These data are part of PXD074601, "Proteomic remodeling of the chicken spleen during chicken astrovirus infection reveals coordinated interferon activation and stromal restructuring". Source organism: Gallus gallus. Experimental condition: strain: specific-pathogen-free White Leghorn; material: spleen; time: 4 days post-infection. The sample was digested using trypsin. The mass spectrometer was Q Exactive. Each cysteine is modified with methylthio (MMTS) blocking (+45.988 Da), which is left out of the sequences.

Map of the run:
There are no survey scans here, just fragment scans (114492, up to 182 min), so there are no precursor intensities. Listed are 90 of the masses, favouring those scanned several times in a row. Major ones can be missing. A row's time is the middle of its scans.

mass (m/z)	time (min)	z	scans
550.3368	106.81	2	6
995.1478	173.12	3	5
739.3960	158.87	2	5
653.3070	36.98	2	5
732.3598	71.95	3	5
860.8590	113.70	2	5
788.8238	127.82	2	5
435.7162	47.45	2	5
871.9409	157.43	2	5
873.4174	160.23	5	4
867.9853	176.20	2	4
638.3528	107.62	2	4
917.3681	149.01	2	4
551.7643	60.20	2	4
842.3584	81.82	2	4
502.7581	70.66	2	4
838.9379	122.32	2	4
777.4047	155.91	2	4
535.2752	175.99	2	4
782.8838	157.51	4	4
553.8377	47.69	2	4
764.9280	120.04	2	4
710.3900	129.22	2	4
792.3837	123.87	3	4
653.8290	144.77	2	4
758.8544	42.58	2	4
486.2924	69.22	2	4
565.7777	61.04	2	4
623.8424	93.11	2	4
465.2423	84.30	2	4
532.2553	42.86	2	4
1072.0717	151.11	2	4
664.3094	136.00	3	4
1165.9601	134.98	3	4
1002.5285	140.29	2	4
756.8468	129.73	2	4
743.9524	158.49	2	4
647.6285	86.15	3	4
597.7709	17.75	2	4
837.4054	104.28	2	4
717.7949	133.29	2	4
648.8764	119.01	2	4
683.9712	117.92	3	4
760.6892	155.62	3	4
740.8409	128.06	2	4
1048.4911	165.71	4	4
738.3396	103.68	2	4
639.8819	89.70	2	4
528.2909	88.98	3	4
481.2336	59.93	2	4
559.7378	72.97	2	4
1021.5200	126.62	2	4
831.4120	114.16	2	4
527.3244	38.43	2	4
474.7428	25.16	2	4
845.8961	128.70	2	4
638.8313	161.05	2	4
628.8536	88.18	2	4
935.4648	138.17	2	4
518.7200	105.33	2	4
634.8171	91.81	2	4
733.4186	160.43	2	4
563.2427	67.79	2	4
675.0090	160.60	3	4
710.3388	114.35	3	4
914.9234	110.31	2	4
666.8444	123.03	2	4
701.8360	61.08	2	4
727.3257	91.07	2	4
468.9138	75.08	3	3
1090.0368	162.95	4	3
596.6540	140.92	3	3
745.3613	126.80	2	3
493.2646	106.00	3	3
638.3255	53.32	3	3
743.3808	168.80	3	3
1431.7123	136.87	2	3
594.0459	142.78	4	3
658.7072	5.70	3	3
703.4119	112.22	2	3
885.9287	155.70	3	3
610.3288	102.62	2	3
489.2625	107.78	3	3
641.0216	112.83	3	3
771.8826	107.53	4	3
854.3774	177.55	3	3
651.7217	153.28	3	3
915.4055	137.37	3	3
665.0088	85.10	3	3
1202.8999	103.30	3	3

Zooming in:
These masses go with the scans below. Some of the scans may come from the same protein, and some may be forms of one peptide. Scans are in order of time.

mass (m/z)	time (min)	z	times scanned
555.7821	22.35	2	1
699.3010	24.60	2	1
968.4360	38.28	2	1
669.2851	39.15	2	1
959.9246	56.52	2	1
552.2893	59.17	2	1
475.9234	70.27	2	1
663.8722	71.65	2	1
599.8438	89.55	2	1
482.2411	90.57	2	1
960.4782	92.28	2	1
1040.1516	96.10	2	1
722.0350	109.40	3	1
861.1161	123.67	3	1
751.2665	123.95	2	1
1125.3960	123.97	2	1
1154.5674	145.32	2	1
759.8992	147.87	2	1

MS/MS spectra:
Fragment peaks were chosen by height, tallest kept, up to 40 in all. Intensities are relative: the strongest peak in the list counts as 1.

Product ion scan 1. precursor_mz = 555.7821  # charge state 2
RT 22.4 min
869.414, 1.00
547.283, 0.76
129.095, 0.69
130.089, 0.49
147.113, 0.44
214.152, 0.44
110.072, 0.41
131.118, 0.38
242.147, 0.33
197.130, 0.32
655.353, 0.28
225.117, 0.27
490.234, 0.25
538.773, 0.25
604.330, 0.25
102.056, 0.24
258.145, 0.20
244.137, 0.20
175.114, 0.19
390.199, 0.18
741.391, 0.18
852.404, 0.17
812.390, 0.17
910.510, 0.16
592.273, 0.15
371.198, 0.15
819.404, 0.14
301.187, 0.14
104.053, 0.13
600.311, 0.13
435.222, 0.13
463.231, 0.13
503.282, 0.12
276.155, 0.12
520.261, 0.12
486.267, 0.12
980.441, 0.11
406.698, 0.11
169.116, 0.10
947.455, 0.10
Sequences that fit:
1) LQGPDNGQGPK (prob. 99%)
From: Thioredoxin-like protein 1 (TXNL1, A0A8V0Y035)
Peak identities:
869.414, 1.00 y9
547.283, 0.76 unknown
129.095, 0.69 unknown
130.089, 0.49 unknown
147.113, 0.44 y1
214.152, 0.44 a2
110.072, 0.41 unknown
131.118, 0.38 unknown
242.147, 0.33 b2
197.130, 0.32 unknown
655.353, 0.28 unknown
225.117, 0.27 unknown
490.234, 0.25 y10-H2O++
538.773, 0.25 unknown
604.330, 0.25 unknown
102.056, 0.24 unknown
258.145, 0.20 unknown
244.137, 0.20 unknown
175.114, 0.19 unknown
390.199, 0.18 unknown
741.391, 0.18 unknown
852.404, 0.17 unknown
812.390, 0.17 y8
910.510, 0.16 unknown
592.273, 0.15 unknown
371.198, 0.15 unknown
819.404, 0.14 unknown
301.187, 0.14 y3
104.053, 0.13 unknown
600.311, 0.13 y6
435.222, 0.13 unknown
463.231, 0.13 unknown
503.282, 0.12 unknown
276.155, 0.12 unknown
520.261, 0.12 unknown
486.267, 0.12 y5
980.441, 0.11 y10-NH3
406.698, 0.11 y8++
169.116, 0.10 unknown
947.455, 0.10 unknown

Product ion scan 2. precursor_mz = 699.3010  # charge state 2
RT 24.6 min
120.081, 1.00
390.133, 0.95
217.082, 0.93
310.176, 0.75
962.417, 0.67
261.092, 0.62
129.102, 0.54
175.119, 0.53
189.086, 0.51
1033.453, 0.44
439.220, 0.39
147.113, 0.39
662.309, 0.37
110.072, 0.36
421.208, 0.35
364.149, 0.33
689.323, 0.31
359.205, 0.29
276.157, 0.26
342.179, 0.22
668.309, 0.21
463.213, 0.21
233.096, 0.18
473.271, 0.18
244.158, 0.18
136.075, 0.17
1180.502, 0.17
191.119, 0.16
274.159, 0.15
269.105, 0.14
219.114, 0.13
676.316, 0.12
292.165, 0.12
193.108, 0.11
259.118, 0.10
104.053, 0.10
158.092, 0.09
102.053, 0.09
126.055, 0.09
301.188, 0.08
Sequences that fit:
1) SEFAGNEAQNSDK isolated at M+1 (prob. 99%)
From: Vacuolar protein sorting-associated protein 11 homolog (VPS11, A0A8V1AB61)
Peak identities:
120.081, 1.00 imm F
390.133, 0.95 unknown
217.082, 0.93 b2
310.176, 0.75 unknown
962.417, 0.67 y9
261.092, 0.62 unknown
129.102, 0.54 y1-H2O
175.119, 0.53 unknown
189.086, 0.51 a2
1033.453, 0.44 y10
439.220, 0.39 unknown
147.113, 0.39 y1
662.309, 0.37 y6
110.072, 0.36 unknown
421.208, 0.35 unknown
364.149, 0.33 b3
689.323, 0.31 unknown
359.205, 0.29 unknown
276.157, 0.26 unknown
342.179, 0.22 unknown
668.309, 0.21 unknown
463.213, 0.21 y4
233.096, 0.18 unknown
473.271, 0.18 unknown
244.158, 0.18 unknown
136.075, 0.17 unknown
1180.502, 0.17 unknown
191.119, 0.16 unknown
274.159, 0.15 unknown
269.105, 0.14 unknown
219.114, 0.13 unknown
676.316, 0.12 unknown
292.165, 0.12 unknown
193.108, 0.11 unknown
259.118, 0.10 unknown
104.053, 0.10 unknown
158.092, 0.09 unknown
102.053, 0.09 imm E
126.055, 0.09 unknown
301.188, 0.08 unknown

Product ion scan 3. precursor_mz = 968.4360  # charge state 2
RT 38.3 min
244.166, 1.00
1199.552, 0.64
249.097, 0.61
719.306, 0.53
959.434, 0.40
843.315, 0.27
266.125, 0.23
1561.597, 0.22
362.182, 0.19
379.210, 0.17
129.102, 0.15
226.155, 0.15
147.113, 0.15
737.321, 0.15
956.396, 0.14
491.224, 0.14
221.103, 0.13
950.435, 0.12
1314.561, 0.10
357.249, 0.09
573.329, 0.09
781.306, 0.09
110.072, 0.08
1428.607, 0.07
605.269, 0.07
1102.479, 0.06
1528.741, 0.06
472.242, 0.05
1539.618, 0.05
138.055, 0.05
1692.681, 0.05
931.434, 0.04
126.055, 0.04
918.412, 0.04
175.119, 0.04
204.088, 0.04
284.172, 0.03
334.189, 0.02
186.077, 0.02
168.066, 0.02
Sequences that fit:
1) QHLENDPGNNEDTDIPK (prob. 99%)
From: Thioredoxin-like protein 1 (TXNL1, A0A8V0Y035)
Peak identities:
244.166, 1.00 y2
1199.552, 0.64 y11
249.097, 0.61 b2-NH3
719.306, 0.53 b6-H2O
959.434, 0.40 p-H2O++
843.315, 0.27 unknown
266.125, 0.23 b2
1561.597, 0.22 b14-H2O
362.182, 0.19 b3-NH3
379.210, 0.17 b3
129.102, 0.15 y1-H2O
226.155, 0.15 y2-H2O
147.113, 0.15 y1
737.321, 0.15 b6
956.396, 0.14 unknown
491.224, 0.14 b4-NH3
221.103, 0.13 unknown
950.435, 0.12 unknown
1314.561, 0.10 y12
357.249, 0.09 y3
573.329, 0.09 y5
781.306, 0.09 b14-H2O++
110.072, 0.08 imm H
1428.607, 0.07 y13
605.269, 0.07 b5-NH3
1102.479, 0.06 unknown
1528.741, 0.06 unknown
472.242, 0.05 unknown
1539.618, 0.05 unknown
138.055, 0.05 unknown
1692.681, 0.05 b15
931.434, 0.04 y8
126.055, 0.04 unknown
918.412, 0.04 unknown
175.119, 0.04 unknown
204.088, 0.04 unknown
284.172, 0.03 unknown
334.189, 0.02 unknown
186.077, 0.02 unknown
168.066, 0.02 unknown

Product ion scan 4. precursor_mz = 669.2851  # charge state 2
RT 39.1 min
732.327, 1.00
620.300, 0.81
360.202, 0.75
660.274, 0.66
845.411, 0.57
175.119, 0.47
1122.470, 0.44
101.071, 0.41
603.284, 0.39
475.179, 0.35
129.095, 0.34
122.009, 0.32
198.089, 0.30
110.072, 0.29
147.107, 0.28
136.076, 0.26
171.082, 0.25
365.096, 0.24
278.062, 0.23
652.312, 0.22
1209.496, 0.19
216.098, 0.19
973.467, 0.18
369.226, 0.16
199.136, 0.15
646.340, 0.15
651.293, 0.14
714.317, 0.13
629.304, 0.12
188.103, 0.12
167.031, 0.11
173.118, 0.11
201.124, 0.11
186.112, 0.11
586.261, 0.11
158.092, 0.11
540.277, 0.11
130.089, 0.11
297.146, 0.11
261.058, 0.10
Sequences that fit:
1) QSCQIEQDGQR (prob. 99%)
From: Vacuolar protein sorting-associated protein 11 homolog (VPS11, A0A8V1AB61)
Peak identities:
732.327, 1.00 y6
620.300, 0.81 unknown
360.202, 0.75 y3
660.274, 0.66 p-H2O++
845.411, 0.57 y7
175.119, 0.47 y1
1122.470, 0.44 y9
101.071, 0.41 a1
603.284, 0.39 y5
475.179, 0.35 unknown
129.095, 0.34 unknown
122.009, 0.32 unknown
198.089, 0.30 b2-H2O
110.072, 0.29 unknown
147.107, 0.28 unknown
136.076, 0.26 unknown
171.082, 0.25 unknown
365.096, 0.24 b3
278.062, 0.23 int(CQ)
652.312, 0.22 unknown
1209.496, 0.19 y10
216.098, 0.19 b2
973.467, 0.18 y8
369.226, 0.16 unknown
199.136, 0.15 unknown
646.340, 0.15 unknown
651.293, 0.14 unknown
714.317, 0.13 y6-H2O
629.304, 0.12 unknown
188.103, 0.12 a2
167.031, 0.11 unknown
173.118, 0.11 unknown
201.124, 0.11 unknown
186.112, 0.11 unknown
586.261, 0.11 y5-NH3
158.092, 0.11 y1-NH3
540.277, 0.11 unknown
130.089, 0.11 unknown
297.146, 0.11 unknown
261.058, 0.10 unknown

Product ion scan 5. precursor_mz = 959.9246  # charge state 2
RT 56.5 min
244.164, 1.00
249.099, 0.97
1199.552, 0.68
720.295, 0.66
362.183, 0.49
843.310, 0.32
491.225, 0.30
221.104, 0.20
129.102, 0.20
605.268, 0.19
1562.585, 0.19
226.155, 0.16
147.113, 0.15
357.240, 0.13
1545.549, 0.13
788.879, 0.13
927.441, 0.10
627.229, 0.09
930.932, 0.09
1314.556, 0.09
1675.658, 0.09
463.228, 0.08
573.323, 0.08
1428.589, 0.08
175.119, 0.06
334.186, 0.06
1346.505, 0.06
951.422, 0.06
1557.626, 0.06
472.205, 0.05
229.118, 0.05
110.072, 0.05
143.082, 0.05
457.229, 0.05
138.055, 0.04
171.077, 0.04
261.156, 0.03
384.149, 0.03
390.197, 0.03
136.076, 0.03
Relative to scan 3, this peptide measures about 17.02 Da lighter. Recurring here: that scan's y1, y2, y5, y11 and y12. Shifted by that mass: scan 3's b2 to 249.10, b3 to 362.18, b6 to 720.30, b15 to 1675.66.
Sequences that fit:
1) [Gln->pyro-Glu]-QHLENDPGNNEDTDIPK (prob. 99%)
From: Thioredoxin-like protein 1 (TXNL1, A0A8V0Y035)
Peak identities:
244.164, 1.00 y2
249.099, 0.97 b2
1199.552, 0.68 y11
720.295, 0.66 b6
362.183, 0.49 b3
843.310, 0.32 unknown
491.225, 0.30 b4
221.104, 0.20 a2
129.102, 0.20 y1-H2O
605.268, 0.19 b5
1562.585, 0.19 b14
226.155, 0.16 y2-H2O
147.113, 0.15 y1
357.240, 0.13 unknown
1545.549, 0.13 b14-NH3
788.879, 0.13 unknown
927.441, 0.10 unknown
627.229, 0.09 unknown
930.932, 0.09 unknown
1314.556, 0.09 y12
1675.658, 0.09 b15
463.228, 0.08 a4
573.323, 0.08 y5
1428.589, 0.08 unknown
175.119, 0.06 unknown
334.186, 0.06 a3
1346.505, 0.06 b12
951.422, 0.06 p-NH3++
1557.626, 0.06 unknown
472.205, 0.05 int(LEND)
229.118, 0.05 int(DI)
110.072, 0.05 imm H
143.082, 0.05 unknown
457.229, 0.05 unknown
138.055, 0.04 unknown
171.077, 0.04 unknown
261.156, 0.03 unknown
384.149, 0.03 int(NDPG)
390.197, 0.03 unknown
136.076, 0.03 unknown

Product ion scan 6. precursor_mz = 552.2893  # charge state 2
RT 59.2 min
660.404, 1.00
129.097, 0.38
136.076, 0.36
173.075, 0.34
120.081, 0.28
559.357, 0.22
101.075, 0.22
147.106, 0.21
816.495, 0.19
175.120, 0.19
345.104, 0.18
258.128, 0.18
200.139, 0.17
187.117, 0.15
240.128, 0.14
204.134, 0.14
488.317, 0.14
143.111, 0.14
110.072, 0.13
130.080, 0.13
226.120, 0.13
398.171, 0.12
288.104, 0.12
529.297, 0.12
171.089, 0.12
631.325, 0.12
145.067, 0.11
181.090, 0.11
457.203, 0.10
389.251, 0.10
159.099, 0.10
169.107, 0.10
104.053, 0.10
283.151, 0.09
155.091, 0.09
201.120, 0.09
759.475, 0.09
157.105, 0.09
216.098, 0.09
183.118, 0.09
Sequences that fit:
1) DGDGVTAVTLR (prob. 99%)
From: Tapasin (TAPBP, O73895)
Peak identities:
660.404, 1.00 y6
129.097, 0.38 unknown
136.076, 0.36 unknown
173.075, 0.34 unknown
120.081, 0.28 unknown
559.357, 0.22 y5
101.075, 0.22 unknown
147.106, 0.21 unknown
816.495, 0.19 y8
175.120, 0.19 y1
345.104, 0.18 b4
258.128, 0.18 unknown
200.139, 0.17 unknown
187.117, 0.15 unknown
240.128, 0.14 unknown
204.134, 0.14 unknown
488.317, 0.14 y4
143.111, 0.14 unknown
110.072, 0.13 unknown
130.080, 0.13 unknown
226.120, 0.13 unknown
398.171, 0.12 unknown
288.104, 0.12 unknown
529.297, 0.12 unknown
171.089, 0.12 unknown
631.325, 0.12 unknown
145.067, 0.11 unknown
181.090, 0.11 unknown
457.203, 0.10 unknown
389.251, 0.10 y3
159.099, 0.10 unknown
169.107, 0.10 unknown
104.053, 0.10 unknown
283.151, 0.09 unknown
155.091, 0.09 unknown
201.120, 0.09 unknown
759.475, 0.09 y7
157.105, 0.09 unknown
216.098, 0.09 unknown
183.118, 0.09 unknown

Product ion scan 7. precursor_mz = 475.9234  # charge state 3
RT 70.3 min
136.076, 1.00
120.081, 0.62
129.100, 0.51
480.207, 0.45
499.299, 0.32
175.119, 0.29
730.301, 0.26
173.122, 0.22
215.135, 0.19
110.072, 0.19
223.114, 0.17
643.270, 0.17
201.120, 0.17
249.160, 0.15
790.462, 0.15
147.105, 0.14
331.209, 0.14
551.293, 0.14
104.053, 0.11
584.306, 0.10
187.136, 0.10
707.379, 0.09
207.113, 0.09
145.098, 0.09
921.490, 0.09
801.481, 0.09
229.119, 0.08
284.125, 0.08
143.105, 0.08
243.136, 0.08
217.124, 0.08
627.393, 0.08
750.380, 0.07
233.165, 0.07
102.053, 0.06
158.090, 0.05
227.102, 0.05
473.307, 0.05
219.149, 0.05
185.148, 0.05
Sequences that fit:
1) YLEVMYKPQVR (prob. 90%)
From: Cell adhesion molecule 1 (CADM1, A0A8V0ZZ84)
Peak identities:
136.076, 1.00 imm Y
120.081, 0.62 unknown
129.100, 0.51 unknown
480.207, 0.45 unknown
499.299, 0.32 y4
175.119, 0.29 y1
730.301, 0.26 unknown
173.122, 0.22 unknown
215.135, 0.19 unknown
110.072, 0.19 unknown
223.114, 0.17 unknown
643.270, 0.17 unknown
201.120, 0.17 unknown
249.160, 0.15 a2
790.462, 0.15 y6
147.105, 0.14 unknown
331.209, 0.14 unknown
551.293, 0.14 unknown
104.053, 0.11 imm M
584.306, 0.10 unknown
187.136, 0.10 unknown
707.379, 0.09 unknown
207.113, 0.09 unknown
145.098, 0.09 unknown
921.490, 0.09 y7
801.481, 0.09 unknown
229.119, 0.08 unknown
284.125, 0.08 unknown
143.105, 0.08 unknown
243.136, 0.08 unknown
217.124, 0.08 unknown
627.393, 0.08 y5
750.380, 0.07 unknown
233.165, 0.07 unknown
102.053, 0.06 unknown
158.090, 0.05 y1-NH3
227.102, 0.05 unknown
473.307, 0.05 unknown
219.149, 0.05 unknown
185.148, 0.05 unknown
Looks chimeric with: TAKPEGLSYCGVR, charge 3, m/z 476.23; its peaks: y3 331.21, y4 480.21, b6 584.31, y5 643.27, y6 730.30

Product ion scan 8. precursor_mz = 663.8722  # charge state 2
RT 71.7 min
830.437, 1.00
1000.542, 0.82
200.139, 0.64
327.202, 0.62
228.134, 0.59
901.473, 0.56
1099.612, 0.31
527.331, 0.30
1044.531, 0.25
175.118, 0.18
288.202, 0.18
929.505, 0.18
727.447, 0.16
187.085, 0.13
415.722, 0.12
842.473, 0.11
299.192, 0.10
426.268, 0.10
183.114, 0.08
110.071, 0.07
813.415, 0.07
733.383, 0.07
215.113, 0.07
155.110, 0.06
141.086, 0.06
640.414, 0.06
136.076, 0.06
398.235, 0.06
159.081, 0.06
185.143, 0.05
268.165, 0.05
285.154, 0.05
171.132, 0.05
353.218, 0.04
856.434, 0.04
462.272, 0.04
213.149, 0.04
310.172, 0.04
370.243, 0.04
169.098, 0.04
Sequences that fit:
1) NLVVAPGTSAELR (prob. 99%)
From: Tapasin (TAPBP, O73895)
Peak identities:
830.437, 1.00 y8
1000.542, 0.82 y10
200.139, 0.64 a2
327.202, 0.62 b3
228.134, 0.59 b2
901.473, 0.56 y9
1099.612, 0.31 y11
527.331, 0.30 unknown
1044.531, 0.25 unknown
175.118, 0.18 y1
288.202, 0.18 y2
929.505, 0.18 unknown
727.447, 0.16 unknown
187.085, 0.13 unknown
415.722, 0.12 y8++
842.473, 0.11 unknown
299.192, 0.10 unknown
426.268, 0.10 b4
183.114, 0.08 unknown
110.071, 0.07 unknown
813.415, 0.07 y8-NH3
733.383, 0.07 y7
215.113, 0.07 unknown
155.110, 0.06 unknown
141.086, 0.06 unknown
640.414, 0.06 unknown
136.076, 0.06 unknown
398.235, 0.06 unknown
159.081, 0.06 unknown
185.143, 0.05 unknown
268.165, 0.05 int(VAP)
285.154, 0.05 unknown
171.132, 0.05 unknown
353.218, 0.04 unknown
856.434, 0.04 unknown
462.272, 0.04 unknown
213.149, 0.04 unknown
310.172, 0.04 b3-NH3
370.243, 0.04 unknown
169.098, 0.04 int(AP)

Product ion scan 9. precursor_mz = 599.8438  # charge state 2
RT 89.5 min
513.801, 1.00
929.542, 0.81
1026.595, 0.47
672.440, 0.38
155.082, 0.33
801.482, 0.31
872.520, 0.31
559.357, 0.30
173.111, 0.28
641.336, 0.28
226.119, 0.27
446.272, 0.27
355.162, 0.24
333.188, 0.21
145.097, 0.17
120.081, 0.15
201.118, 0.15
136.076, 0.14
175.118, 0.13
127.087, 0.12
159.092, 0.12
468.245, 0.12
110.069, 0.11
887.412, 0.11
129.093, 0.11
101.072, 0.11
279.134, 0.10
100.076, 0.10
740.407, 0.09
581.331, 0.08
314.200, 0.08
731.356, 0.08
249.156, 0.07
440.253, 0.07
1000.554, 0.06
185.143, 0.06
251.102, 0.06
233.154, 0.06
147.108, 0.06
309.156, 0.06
Sequences that fit:
1) ATPGAELLLGTR (prob. 99%)
From: a variant or close relative of Tapasin (TAPBP, O73895)
Peak identities:
513.801, 1.00 y10++
929.542, 0.81 y9
1026.595, 0.47 y10
672.440, 0.38 y6
155.082, 0.33 b2-H2O
801.482, 0.31 y7
872.520, 0.31 y8
559.357, 0.30 y5
173.111, 0.28 unknown
641.336, 0.28 unknown
226.119, 0.27 int(PGA)
446.272, 0.27 y4
355.162, 0.24 int(PGAE)
333.188, 0.21 y3
145.097, 0.17 a2
120.081, 0.15 unknown
201.118, 0.15 unknown
136.076, 0.14 unknown
175.118, 0.13 y1
127.087, 0.12 unknown
159.092, 0.12 unknown
468.245, 0.12 int(PGAEL)
110.069, 0.11 unknown
887.412, 0.11 unknown
129.093, 0.11 unknown
101.072, 0.11 unknown
279.134, 0.10 unknown
100.076, 0.10 unknown
740.407, 0.09 unknown
581.331, 0.08 int(PGAELL)
314.200, 0.08 unknown
731.356, 0.08 unknown
249.156, 0.07 unknown
440.253, 0.07 unknown
1000.554, 0.06 unknown
185.143, 0.06 unknown
251.102, 0.06 unknown
233.154, 0.06 unknown
147.108, 0.06 unknown
309.156, 0.06 b4-H2O

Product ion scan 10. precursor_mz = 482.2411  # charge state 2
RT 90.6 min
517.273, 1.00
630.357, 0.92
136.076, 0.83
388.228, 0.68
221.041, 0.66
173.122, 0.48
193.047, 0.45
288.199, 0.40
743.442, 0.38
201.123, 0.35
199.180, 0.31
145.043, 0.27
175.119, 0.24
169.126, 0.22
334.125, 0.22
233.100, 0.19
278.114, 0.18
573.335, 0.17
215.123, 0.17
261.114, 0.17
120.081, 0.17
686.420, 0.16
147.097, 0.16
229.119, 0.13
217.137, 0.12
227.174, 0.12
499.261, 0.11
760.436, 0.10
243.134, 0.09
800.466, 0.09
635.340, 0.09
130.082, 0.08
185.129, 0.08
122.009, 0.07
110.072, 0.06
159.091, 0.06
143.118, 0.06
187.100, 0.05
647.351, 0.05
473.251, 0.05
Sequences that fit:
1) CALLEGVGR (prob. 99%)
From: Tapasin (TAPBP, O73895)
Peak identities:
517.273, 1.00 y5
630.357, 0.92 y6
136.076, 0.83 unknown
388.228, 0.68 y4
221.041, 0.66 b2
173.122, 0.48 unknown
193.047, 0.45 a2
288.199, 0.40 unknown
743.442, 0.38 y7
201.123, 0.35 unknown
199.180, 0.31 int(LL-CO)
145.043, 0.27 unknown
175.119, 0.24 y1
169.126, 0.22 unknown
334.125, 0.22 b3
233.100, 0.19 unknown
278.114, 0.18 unknown
573.335, 0.17 unknown
215.123, 0.17 unknown
261.114, 0.17 unknown
120.081, 0.17 unknown
686.420, 0.16 unknown
147.097, 0.16 unknown
229.119, 0.13 unknown
217.137, 0.12 unknown
227.174, 0.12 int(LL)
499.261, 0.11 y5-H2O
760.436, 0.10 unknown
243.134, 0.09 int(LE)
800.466, 0.09 unknown
635.340, 0.09 unknown
130.082, 0.08 unknown
185.129, 0.08 int(AL)
122.009, 0.07 a1
110.072, 0.06 unknown
159.091, 0.06 unknown
143.118, 0.06 unknown
187.100, 0.05 unknown
647.351, 0.05 unknown
473.251, 0.05 unknown

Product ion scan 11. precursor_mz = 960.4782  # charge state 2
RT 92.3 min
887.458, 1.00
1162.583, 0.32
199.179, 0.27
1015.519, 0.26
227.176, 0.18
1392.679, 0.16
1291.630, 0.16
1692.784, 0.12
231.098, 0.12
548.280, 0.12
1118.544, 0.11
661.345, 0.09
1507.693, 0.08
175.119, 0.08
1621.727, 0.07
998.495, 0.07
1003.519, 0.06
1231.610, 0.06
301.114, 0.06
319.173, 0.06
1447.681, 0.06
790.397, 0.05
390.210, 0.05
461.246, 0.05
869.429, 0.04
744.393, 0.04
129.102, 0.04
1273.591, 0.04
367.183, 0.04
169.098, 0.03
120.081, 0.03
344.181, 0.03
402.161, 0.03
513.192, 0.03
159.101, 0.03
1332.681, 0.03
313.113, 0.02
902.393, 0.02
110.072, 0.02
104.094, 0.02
Sequences that fit:
1) LIANDTEFQPELSAAGSR isolated at M+1 (prob. 99%)
From: Thioredoxin-like protein 1 (TXNL1, A0A8V0Y035)
Peak identities:
887.458, 1.00 y9
1162.583, 0.32 y11
199.179, 0.27 a2
1015.519, 0.26 y10
227.176, 0.18 b2
1392.679, 0.16 y13
1291.630, 0.16 y12
1692.784, 0.12 y16
231.098, 0.12 int(TE)
548.280, 0.12 y6
1118.544, 0.11 unknown
661.345, 0.09 unknown
1507.693, 0.08 y14
175.119, 0.08 y1
1621.727, 0.07 unknown
998.495, 0.07 y10-NH3
1003.519, 0.06 unknown
1231.610, 0.06 unknown
301.114, 0.06 int(AND)
319.173, 0.06 y3
1447.681, 0.06 unknown
790.397, 0.05 unknown
390.210, 0.05 y4
461.246, 0.05 y5
869.429, 0.04 unknown
744.393, 0.04 unknown
129.102, 0.04 unknown
1273.591, 0.04 unknown
367.183, 0.04 unknown
169.098, 0.03 unknown
120.081, 0.03 imm F
344.181, 0.03 unknown
402.161, 0.03 int(ANDT)
513.192, 0.03 unknown
159.101, 0.03 unknown
1332.681, 0.03 unknown
313.113, 0.02 unknown
902.393, 0.02 unknown
110.072, 0.02 unknown
104.094, 0.02 unknown

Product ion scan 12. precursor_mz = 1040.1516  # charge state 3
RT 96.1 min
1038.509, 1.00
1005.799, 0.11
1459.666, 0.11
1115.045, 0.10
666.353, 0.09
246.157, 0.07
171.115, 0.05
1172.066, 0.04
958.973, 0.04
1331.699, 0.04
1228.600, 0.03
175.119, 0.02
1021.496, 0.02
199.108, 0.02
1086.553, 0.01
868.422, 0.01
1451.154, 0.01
Sequences that fit:
1) TPPSCELNPTNPQTGSDPWSRPLHPDAR isolated at M+2 (prob. 90%)
From: Tapasin (TAPBP, O73895)
Peak identities:
1038.509, 1.00 unknown
1005.799, 0.11 y27+++
1459.666, 0.11 y26++
1115.045, 0.10 y20++
666.353, 0.09 y11++
246.157, 0.07 y2
171.115, 0.05 a2
1172.066, 0.04 y21++
958.973, 0.04 y17++
1331.699, 0.04 y11
1228.600, 0.03 y22++
175.119, 0.02 y1
1021.496, 0.02 unknown
199.108, 0.02 b2
1086.553, 0.01 unknown
868.422, 0.01 unknown
1451.154, 0.01 y26-NH3++

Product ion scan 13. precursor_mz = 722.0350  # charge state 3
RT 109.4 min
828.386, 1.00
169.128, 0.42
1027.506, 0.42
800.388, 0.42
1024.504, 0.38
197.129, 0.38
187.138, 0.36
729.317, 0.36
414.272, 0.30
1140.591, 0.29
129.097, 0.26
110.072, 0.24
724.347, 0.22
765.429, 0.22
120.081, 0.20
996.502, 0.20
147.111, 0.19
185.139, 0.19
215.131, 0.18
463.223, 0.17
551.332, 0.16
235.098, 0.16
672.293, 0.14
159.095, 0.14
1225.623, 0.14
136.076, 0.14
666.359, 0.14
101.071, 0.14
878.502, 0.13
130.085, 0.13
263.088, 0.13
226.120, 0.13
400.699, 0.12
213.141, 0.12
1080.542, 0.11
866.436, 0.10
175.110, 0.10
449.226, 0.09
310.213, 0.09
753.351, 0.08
Sequences that fit:
1) VGREDDGVPVICLVDHPAVK (prob. 99%)
From: Cell adhesion molecule 1 (CADM1, A0A8V0ZZ84)
Peak identities:
828.386, 1.00 b8
169.128, 0.42 unknown
1027.506, 0.42 y9
800.388, 0.42 a8
1024.504, 0.38 b10
197.129, 0.38 int(VP)
187.138, 0.36 unknown
729.317, 0.36 b7
414.272, 0.30 y4
1140.591, 0.29 y10
129.097, 0.26 unknown
110.072, 0.24 imm H
724.347, 0.22 unknown
765.429, 0.22 y7
120.081, 0.20 unknown
996.502, 0.20 unknown
147.111, 0.19 y1
185.139, 0.19 unknown
215.131, 0.18 unknown
463.223, 0.17 b9++
551.332, 0.16 y5
235.098, 0.16 unknown
672.293, 0.14 b6
159.095, 0.14 unknown
1225.623, 0.14 unknown
136.076, 0.14 unknown
666.359, 0.14 y6
101.071, 0.14 unknown
878.502, 0.13 y8
130.085, 0.13 y1-NH3
263.088, 0.13 int(IC)
226.120, 0.13 unknown
400.699, 0.12 unknown
213.141, 0.12 unknown
1080.542, 0.11 unknown
866.436, 0.10 unknown
175.110, 0.10 unknown
449.226, 0.09 unknown
310.213, 0.09 int(PVI)
753.351, 0.08 unknown

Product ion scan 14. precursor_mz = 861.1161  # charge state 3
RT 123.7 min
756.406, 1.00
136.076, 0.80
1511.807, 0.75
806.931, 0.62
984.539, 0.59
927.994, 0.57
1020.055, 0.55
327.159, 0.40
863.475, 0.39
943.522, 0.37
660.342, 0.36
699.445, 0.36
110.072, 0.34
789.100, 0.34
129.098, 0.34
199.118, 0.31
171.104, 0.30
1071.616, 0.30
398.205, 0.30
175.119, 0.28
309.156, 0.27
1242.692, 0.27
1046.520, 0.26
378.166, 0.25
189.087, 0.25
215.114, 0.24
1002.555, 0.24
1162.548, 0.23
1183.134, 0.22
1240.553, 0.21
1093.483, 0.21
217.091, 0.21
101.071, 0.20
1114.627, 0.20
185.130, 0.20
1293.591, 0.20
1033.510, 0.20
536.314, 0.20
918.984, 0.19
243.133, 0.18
Sequences that fit:
1) SEPTQALELTPDDIKEDGIIQLR (prob. 99%)
From: Thioredoxin-like protein 1 (TXNL1, A0A8V0Y035)
Peak identities:
756.406, 1.00 y13++
136.076, 0.80 unknown
1511.807, 0.75 y13
806.931, 0.62 y14++
984.539, 0.59 y17++
927.994, 0.57 y16++
1020.055, 0.55 y18++
327.159, 0.40 unknown
863.475, 0.39 y15++
943.522, 0.37 y8
660.342, 0.36 unknown
699.445, 0.36 y6
110.072, 0.34 unknown
789.100, 0.34 unknown
129.098, 0.34 unknown
199.118, 0.31 unknown
171.104, 0.30 unknown
1071.616, 0.30 y9
398.205, 0.30 int(PTQA)
175.119, 0.28 y1
309.156, 0.27 unknown
1242.692, 0.27 unknown
1046.520, 0.26 unknown
378.166, 0.25 unknown
189.087, 0.25 a2
215.114, 0.24 unknown
1002.555, 0.24 unknown
1162.548, 0.23 unknown
1183.134, 0.22 y21++
1240.553, 0.21 unknown
1093.483, 0.21 unknown
217.091, 0.21 unknown
101.071, 0.20 imm Q
1114.627, 0.20 unknown
185.130, 0.20 int(AL)
1293.591, 0.20 unknown
1033.510, 0.20 unknown
536.314, 0.20 y9++
918.984, 0.19 y16-H2O++
243.133, 0.18 int(LE)
Looks chimeric with: YTYMEEMLGNVAGSR, charge 2, m/z 860.89; its peaks: y7 660.34, y10 1033.51, y11 1162.55, y12 1293.59

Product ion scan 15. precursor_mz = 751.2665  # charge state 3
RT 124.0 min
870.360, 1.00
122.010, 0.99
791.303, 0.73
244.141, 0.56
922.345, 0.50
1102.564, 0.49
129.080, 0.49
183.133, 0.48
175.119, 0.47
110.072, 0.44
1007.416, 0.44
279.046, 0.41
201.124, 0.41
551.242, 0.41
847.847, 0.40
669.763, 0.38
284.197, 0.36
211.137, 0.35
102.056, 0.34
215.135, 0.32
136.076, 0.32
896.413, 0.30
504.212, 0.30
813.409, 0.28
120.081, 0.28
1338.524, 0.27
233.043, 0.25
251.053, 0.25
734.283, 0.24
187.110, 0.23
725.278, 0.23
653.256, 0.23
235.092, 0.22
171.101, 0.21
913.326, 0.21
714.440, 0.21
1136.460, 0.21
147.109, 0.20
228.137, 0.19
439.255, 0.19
Sequences that fit:
1) AGCECLNESDEHGFDNCLR isolated at M+2 (prob. 99%)
From: Thioredoxin-like protein 1 (TXNL1, A0A8V0Y035)
Peak identities:
870.360, 1.00 y7
122.010, 0.99 unknown
791.303, 0.73 y13++
244.141, 0.56 unknown
922.345, 0.50 y15++
1102.564, 0.49 unknown
129.080, 0.49 unknown
183.133, 0.48 unknown
175.119, 0.47 y1
110.072, 0.44 imm H
1007.416, 0.44 y8
279.046, 0.41 int(CE)
201.124, 0.41 unknown
551.242, 0.41 y4
847.847, 0.40 y14++
669.763, 0.38 y11++
284.197, 0.36 unknown
211.137, 0.35 unknown
102.056, 0.34 imm E
215.135, 0.32 unknown
136.076, 0.32 unknown
896.413, 0.30 unknown
504.212, 0.30 y8++
813.409, 0.28 unknown
120.081, 0.28 imm F
1338.524, 0.27 y11
233.043, 0.25 unknown
251.053, 0.25 int(CE-CO)
734.283, 0.24 y12++
187.110, 0.23 unknown
725.278, 0.23 y12-H2O++
653.256, 0.23 unknown
235.092, 0.22 unknown
171.101, 0.21 unknown
913.326, 0.21 unknown
714.440, 0.21 unknown
1136.460, 0.21 y9
147.109, 0.20 unknown
228.137, 0.19 unknown
439.255, 0.19 unknown

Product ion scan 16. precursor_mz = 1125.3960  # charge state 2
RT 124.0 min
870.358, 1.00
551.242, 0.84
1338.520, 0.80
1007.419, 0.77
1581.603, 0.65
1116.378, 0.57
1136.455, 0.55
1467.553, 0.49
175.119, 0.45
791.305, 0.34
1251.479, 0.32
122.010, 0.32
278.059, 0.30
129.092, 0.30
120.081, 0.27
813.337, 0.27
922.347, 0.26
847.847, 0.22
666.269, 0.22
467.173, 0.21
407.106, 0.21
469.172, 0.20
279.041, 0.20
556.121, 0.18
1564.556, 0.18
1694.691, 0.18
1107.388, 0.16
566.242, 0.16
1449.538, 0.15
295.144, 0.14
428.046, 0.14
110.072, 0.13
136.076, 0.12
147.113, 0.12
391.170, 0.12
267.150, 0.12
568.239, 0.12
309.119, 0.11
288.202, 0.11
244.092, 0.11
Sequences that fit:
1) AGCECLNESDEHGFDNCLR (prob. 99%)
From: Thioredoxin-like protein 1 (TXNL1, A0A8V0Y035)
Peak identities:
870.358, 1.00 y7
551.242, 0.84 y4
1338.520, 0.80 y11
1007.419, 0.77 y8
1581.603, 0.65 y13
1116.378, 0.57 unknown
1136.455, 0.55 y9
1467.553, 0.49 y12
175.119, 0.45 y1
791.305, 0.34 y13++
1251.479, 0.32 y10
122.010, 0.32 unknown
278.059, 0.30 b3
129.092, 0.30 unknown
120.081, 0.27 imm F
813.337, 0.27 y6
922.347, 0.26 y15++
847.847, 0.22 y14++
666.269, 0.22 y5
467.173, 0.21 unknown
407.106, 0.21 b4
469.172, 0.20 unknown
279.041, 0.20 unknown
556.121, 0.18 unknown
1564.556, 0.18 unknown
1694.691, 0.18 y14
1107.388, 0.16 unknown
566.242, 0.16 unknown
1449.538, 0.15 y12-H2O
295.144, 0.14 unknown
428.046, 0.14 int(CEC)
110.072, 0.13 imm H
136.076, 0.12 unknown
147.113, 0.12 unknown
391.170, 0.12 unknown
267.150, 0.12 unknown
568.239, 0.12 unknown
309.119, 0.11 unknown
288.202, 0.11 y2
244.092, 0.11 int(NE)

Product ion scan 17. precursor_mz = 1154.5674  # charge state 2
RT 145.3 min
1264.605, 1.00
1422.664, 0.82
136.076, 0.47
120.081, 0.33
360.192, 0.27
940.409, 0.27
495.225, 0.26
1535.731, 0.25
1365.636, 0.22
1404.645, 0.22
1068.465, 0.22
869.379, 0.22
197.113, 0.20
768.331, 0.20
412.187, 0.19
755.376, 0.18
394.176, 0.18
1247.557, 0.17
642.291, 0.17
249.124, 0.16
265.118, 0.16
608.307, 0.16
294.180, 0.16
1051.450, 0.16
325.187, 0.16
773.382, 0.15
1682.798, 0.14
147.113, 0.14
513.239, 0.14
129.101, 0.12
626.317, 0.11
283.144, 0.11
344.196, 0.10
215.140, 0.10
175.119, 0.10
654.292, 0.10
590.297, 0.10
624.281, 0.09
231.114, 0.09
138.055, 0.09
Sequences that fit:
1) ITYFTFIGTPVQATNMNDFK (prob. 99%)
From: Thioredoxin-like protein 1 (TXNL1, A0A8V0Y035)
Peak identities:
1264.605, 1.00 y11
1422.664, 0.82 y13
136.076, 0.47 imm Y
120.081, 0.33 imm F
360.192, 0.27 b3-H2O
940.409, 0.27 y8
495.225, 0.26 unknown
1535.731, 0.25 y14
1365.636, 0.22 y12
1404.645, 0.22 y13-H2O
1068.465, 0.22 y9
869.379, 0.22 y7
197.113, 0.20 unknown
768.331, 0.20 y6
412.187, 0.19 int(TYF)
755.376, 0.18 b6-H2O
394.176, 0.18 int(TYF-H2O)
1247.557, 0.17 y11-NH3
642.291, 0.17 unknown
249.124, 0.16 int(FT)
265.118, 0.16 int(TY)
608.307, 0.16 b5-H2O
294.180, 0.16 y2
1051.450, 0.16 y9-NH3
325.187, 0.16 int(PVQ)
773.382, 0.15 b6
1682.798, 0.14 y15
147.113, 0.14 y1
513.239, 0.14 unknown
129.101, 0.12 y1-H2O
626.317, 0.11 b5
283.144, 0.11 unknown
344.196, 0.10 unknown
215.140, 0.10 b2
175.119, 0.10 unknown
654.292, 0.10 y5
590.297, 0.10 unknown
624.281, 0.09 y11-NH3++
231.114, 0.09 int(FT-H2O)
138.055, 0.09 unknown

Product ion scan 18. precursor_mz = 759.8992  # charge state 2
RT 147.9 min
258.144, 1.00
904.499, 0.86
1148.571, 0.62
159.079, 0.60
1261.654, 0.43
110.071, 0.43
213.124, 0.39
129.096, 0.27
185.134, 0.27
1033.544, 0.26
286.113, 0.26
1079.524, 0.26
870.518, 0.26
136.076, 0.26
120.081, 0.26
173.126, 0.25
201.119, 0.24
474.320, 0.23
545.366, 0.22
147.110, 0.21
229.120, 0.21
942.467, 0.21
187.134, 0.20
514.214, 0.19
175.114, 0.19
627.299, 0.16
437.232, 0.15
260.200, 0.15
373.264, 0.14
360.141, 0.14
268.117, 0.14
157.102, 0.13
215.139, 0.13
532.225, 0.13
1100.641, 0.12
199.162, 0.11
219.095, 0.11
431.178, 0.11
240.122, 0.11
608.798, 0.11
Sequences that fit:
1) TGVLDEPCIATILK (prob. 99%)
From: Serine/threonine-protein kinase OSR1 (OXSR1, A0A8V1ADH9)
Peak identities:
258.144, 1.00 b3
904.499, 0.86 y8
1148.571, 0.62 y10
159.079, 0.60 b2
1261.654, 0.43 y11
110.071, 0.43 unknown
213.124, 0.39 unknown
129.096, 0.27 unknown
185.134, 0.27 unknown
1033.544, 0.26 y9
286.113, 0.26 unknown
1079.524, 0.26 unknown
870.518, 0.26 unknown
136.076, 0.26 unknown
120.081, 0.26 unknown
173.126, 0.25 unknown
201.119, 0.24 unknown
474.320, 0.23 y4
545.366, 0.22 y5
147.110, 0.21 y1
229.120, 0.21 int(LD)
942.467, 0.21 unknown
187.134, 0.20 unknown
514.214, 0.19 unknown
175.114, 0.19 unknown
627.299, 0.16 unknown
437.232, 0.15 unknown
260.200, 0.15 y2
373.264, 0.14 unknown
360.141, 0.14 int(PCI)
268.117, 0.14 unknown
157.102, 0.13 unknown
215.139, 0.13 int(TI)
532.225, 0.13 int(PCIAT)
1100.641, 0.12 unknown
199.162, 0.11 unknown
219.095, 0.11 unknown
431.178, 0.11 int(PCIA)
240.122, 0.11 unknown
608.798, 0.11 unknown

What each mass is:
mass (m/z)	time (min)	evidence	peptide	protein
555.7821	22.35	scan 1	LQGPDNGQGPK	TXNL1
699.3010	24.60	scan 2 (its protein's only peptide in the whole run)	SEFAGNEAQNSDK isolated at M+1	VPS11 (rests on one peptide)
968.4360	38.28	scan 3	QHLENDPGNNEDTDIPK	TXNL1
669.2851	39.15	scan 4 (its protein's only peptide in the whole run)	QSCQIEQDGQR	VPS11 (rests on one peptide)
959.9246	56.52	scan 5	[Gln->pyro-Glu]-QHLENDPGNNEDTDIPK	TXNL1
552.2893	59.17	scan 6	DGDGVTAVTLR	TAPBP
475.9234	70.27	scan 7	YLEVMYKPQVR	CADM1
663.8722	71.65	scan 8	NLVVAPGTSAELR	TAPBP
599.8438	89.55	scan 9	ATPGAELLLGTR	a variant or close relative of TAPBP
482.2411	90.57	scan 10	CALLEGVGR	TAPBP
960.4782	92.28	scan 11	LIANDTEFQPELSAAGSR isolated at M+1	TXNL1
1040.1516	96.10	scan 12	TPPSCELNPTNPQTGSDPWSRPLHPDAR isolated at M+2	TAPBP
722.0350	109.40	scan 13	VGREDDGVPVICLVDHPAVK	CADM1
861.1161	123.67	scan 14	SEPTQALELTPDDIKEDGIIQLR	TXNL1
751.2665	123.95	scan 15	AGCECLNESDEHGFDNCLR isolated at M+2	TXNL1
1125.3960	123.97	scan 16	AGCECLNESDEHGFDNCLR	TXNL1
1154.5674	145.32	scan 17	ITYFTFIGTPVQATNMNDFK	TXNL1
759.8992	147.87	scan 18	TGVLDEPCIATILK	OXSR1

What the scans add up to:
- Scans 1, 3, 5, 11, 14, 15, 16 and 17: 6 peptides of Thioredoxin-like protein 1 (TXNL1, A0A8V0Y035). These scans cover residues 6-23, 105-121, 133-151, 182-192, 212-234 and 260-279 of its 300 residues.
- Scans 2 and 4: 2 peptides of Vacuolar protein sorting-associated protein 11 homolog (VPS11, A0A8V1AB61). These scans cover residues 300-312 and 785-795 of its 904 residues.
- Scans 6, 8, 9, 10 and 12: 5 peptides of Tapasin (TAPBP, O73895) or of its close relatives.
- Scans 7 and 13: 2 peptides of Cell adhesion molecule 1 (CADM1, A0A8V0ZZ84). These scans cover residues 204-223 and 230-240 of its 457 residues.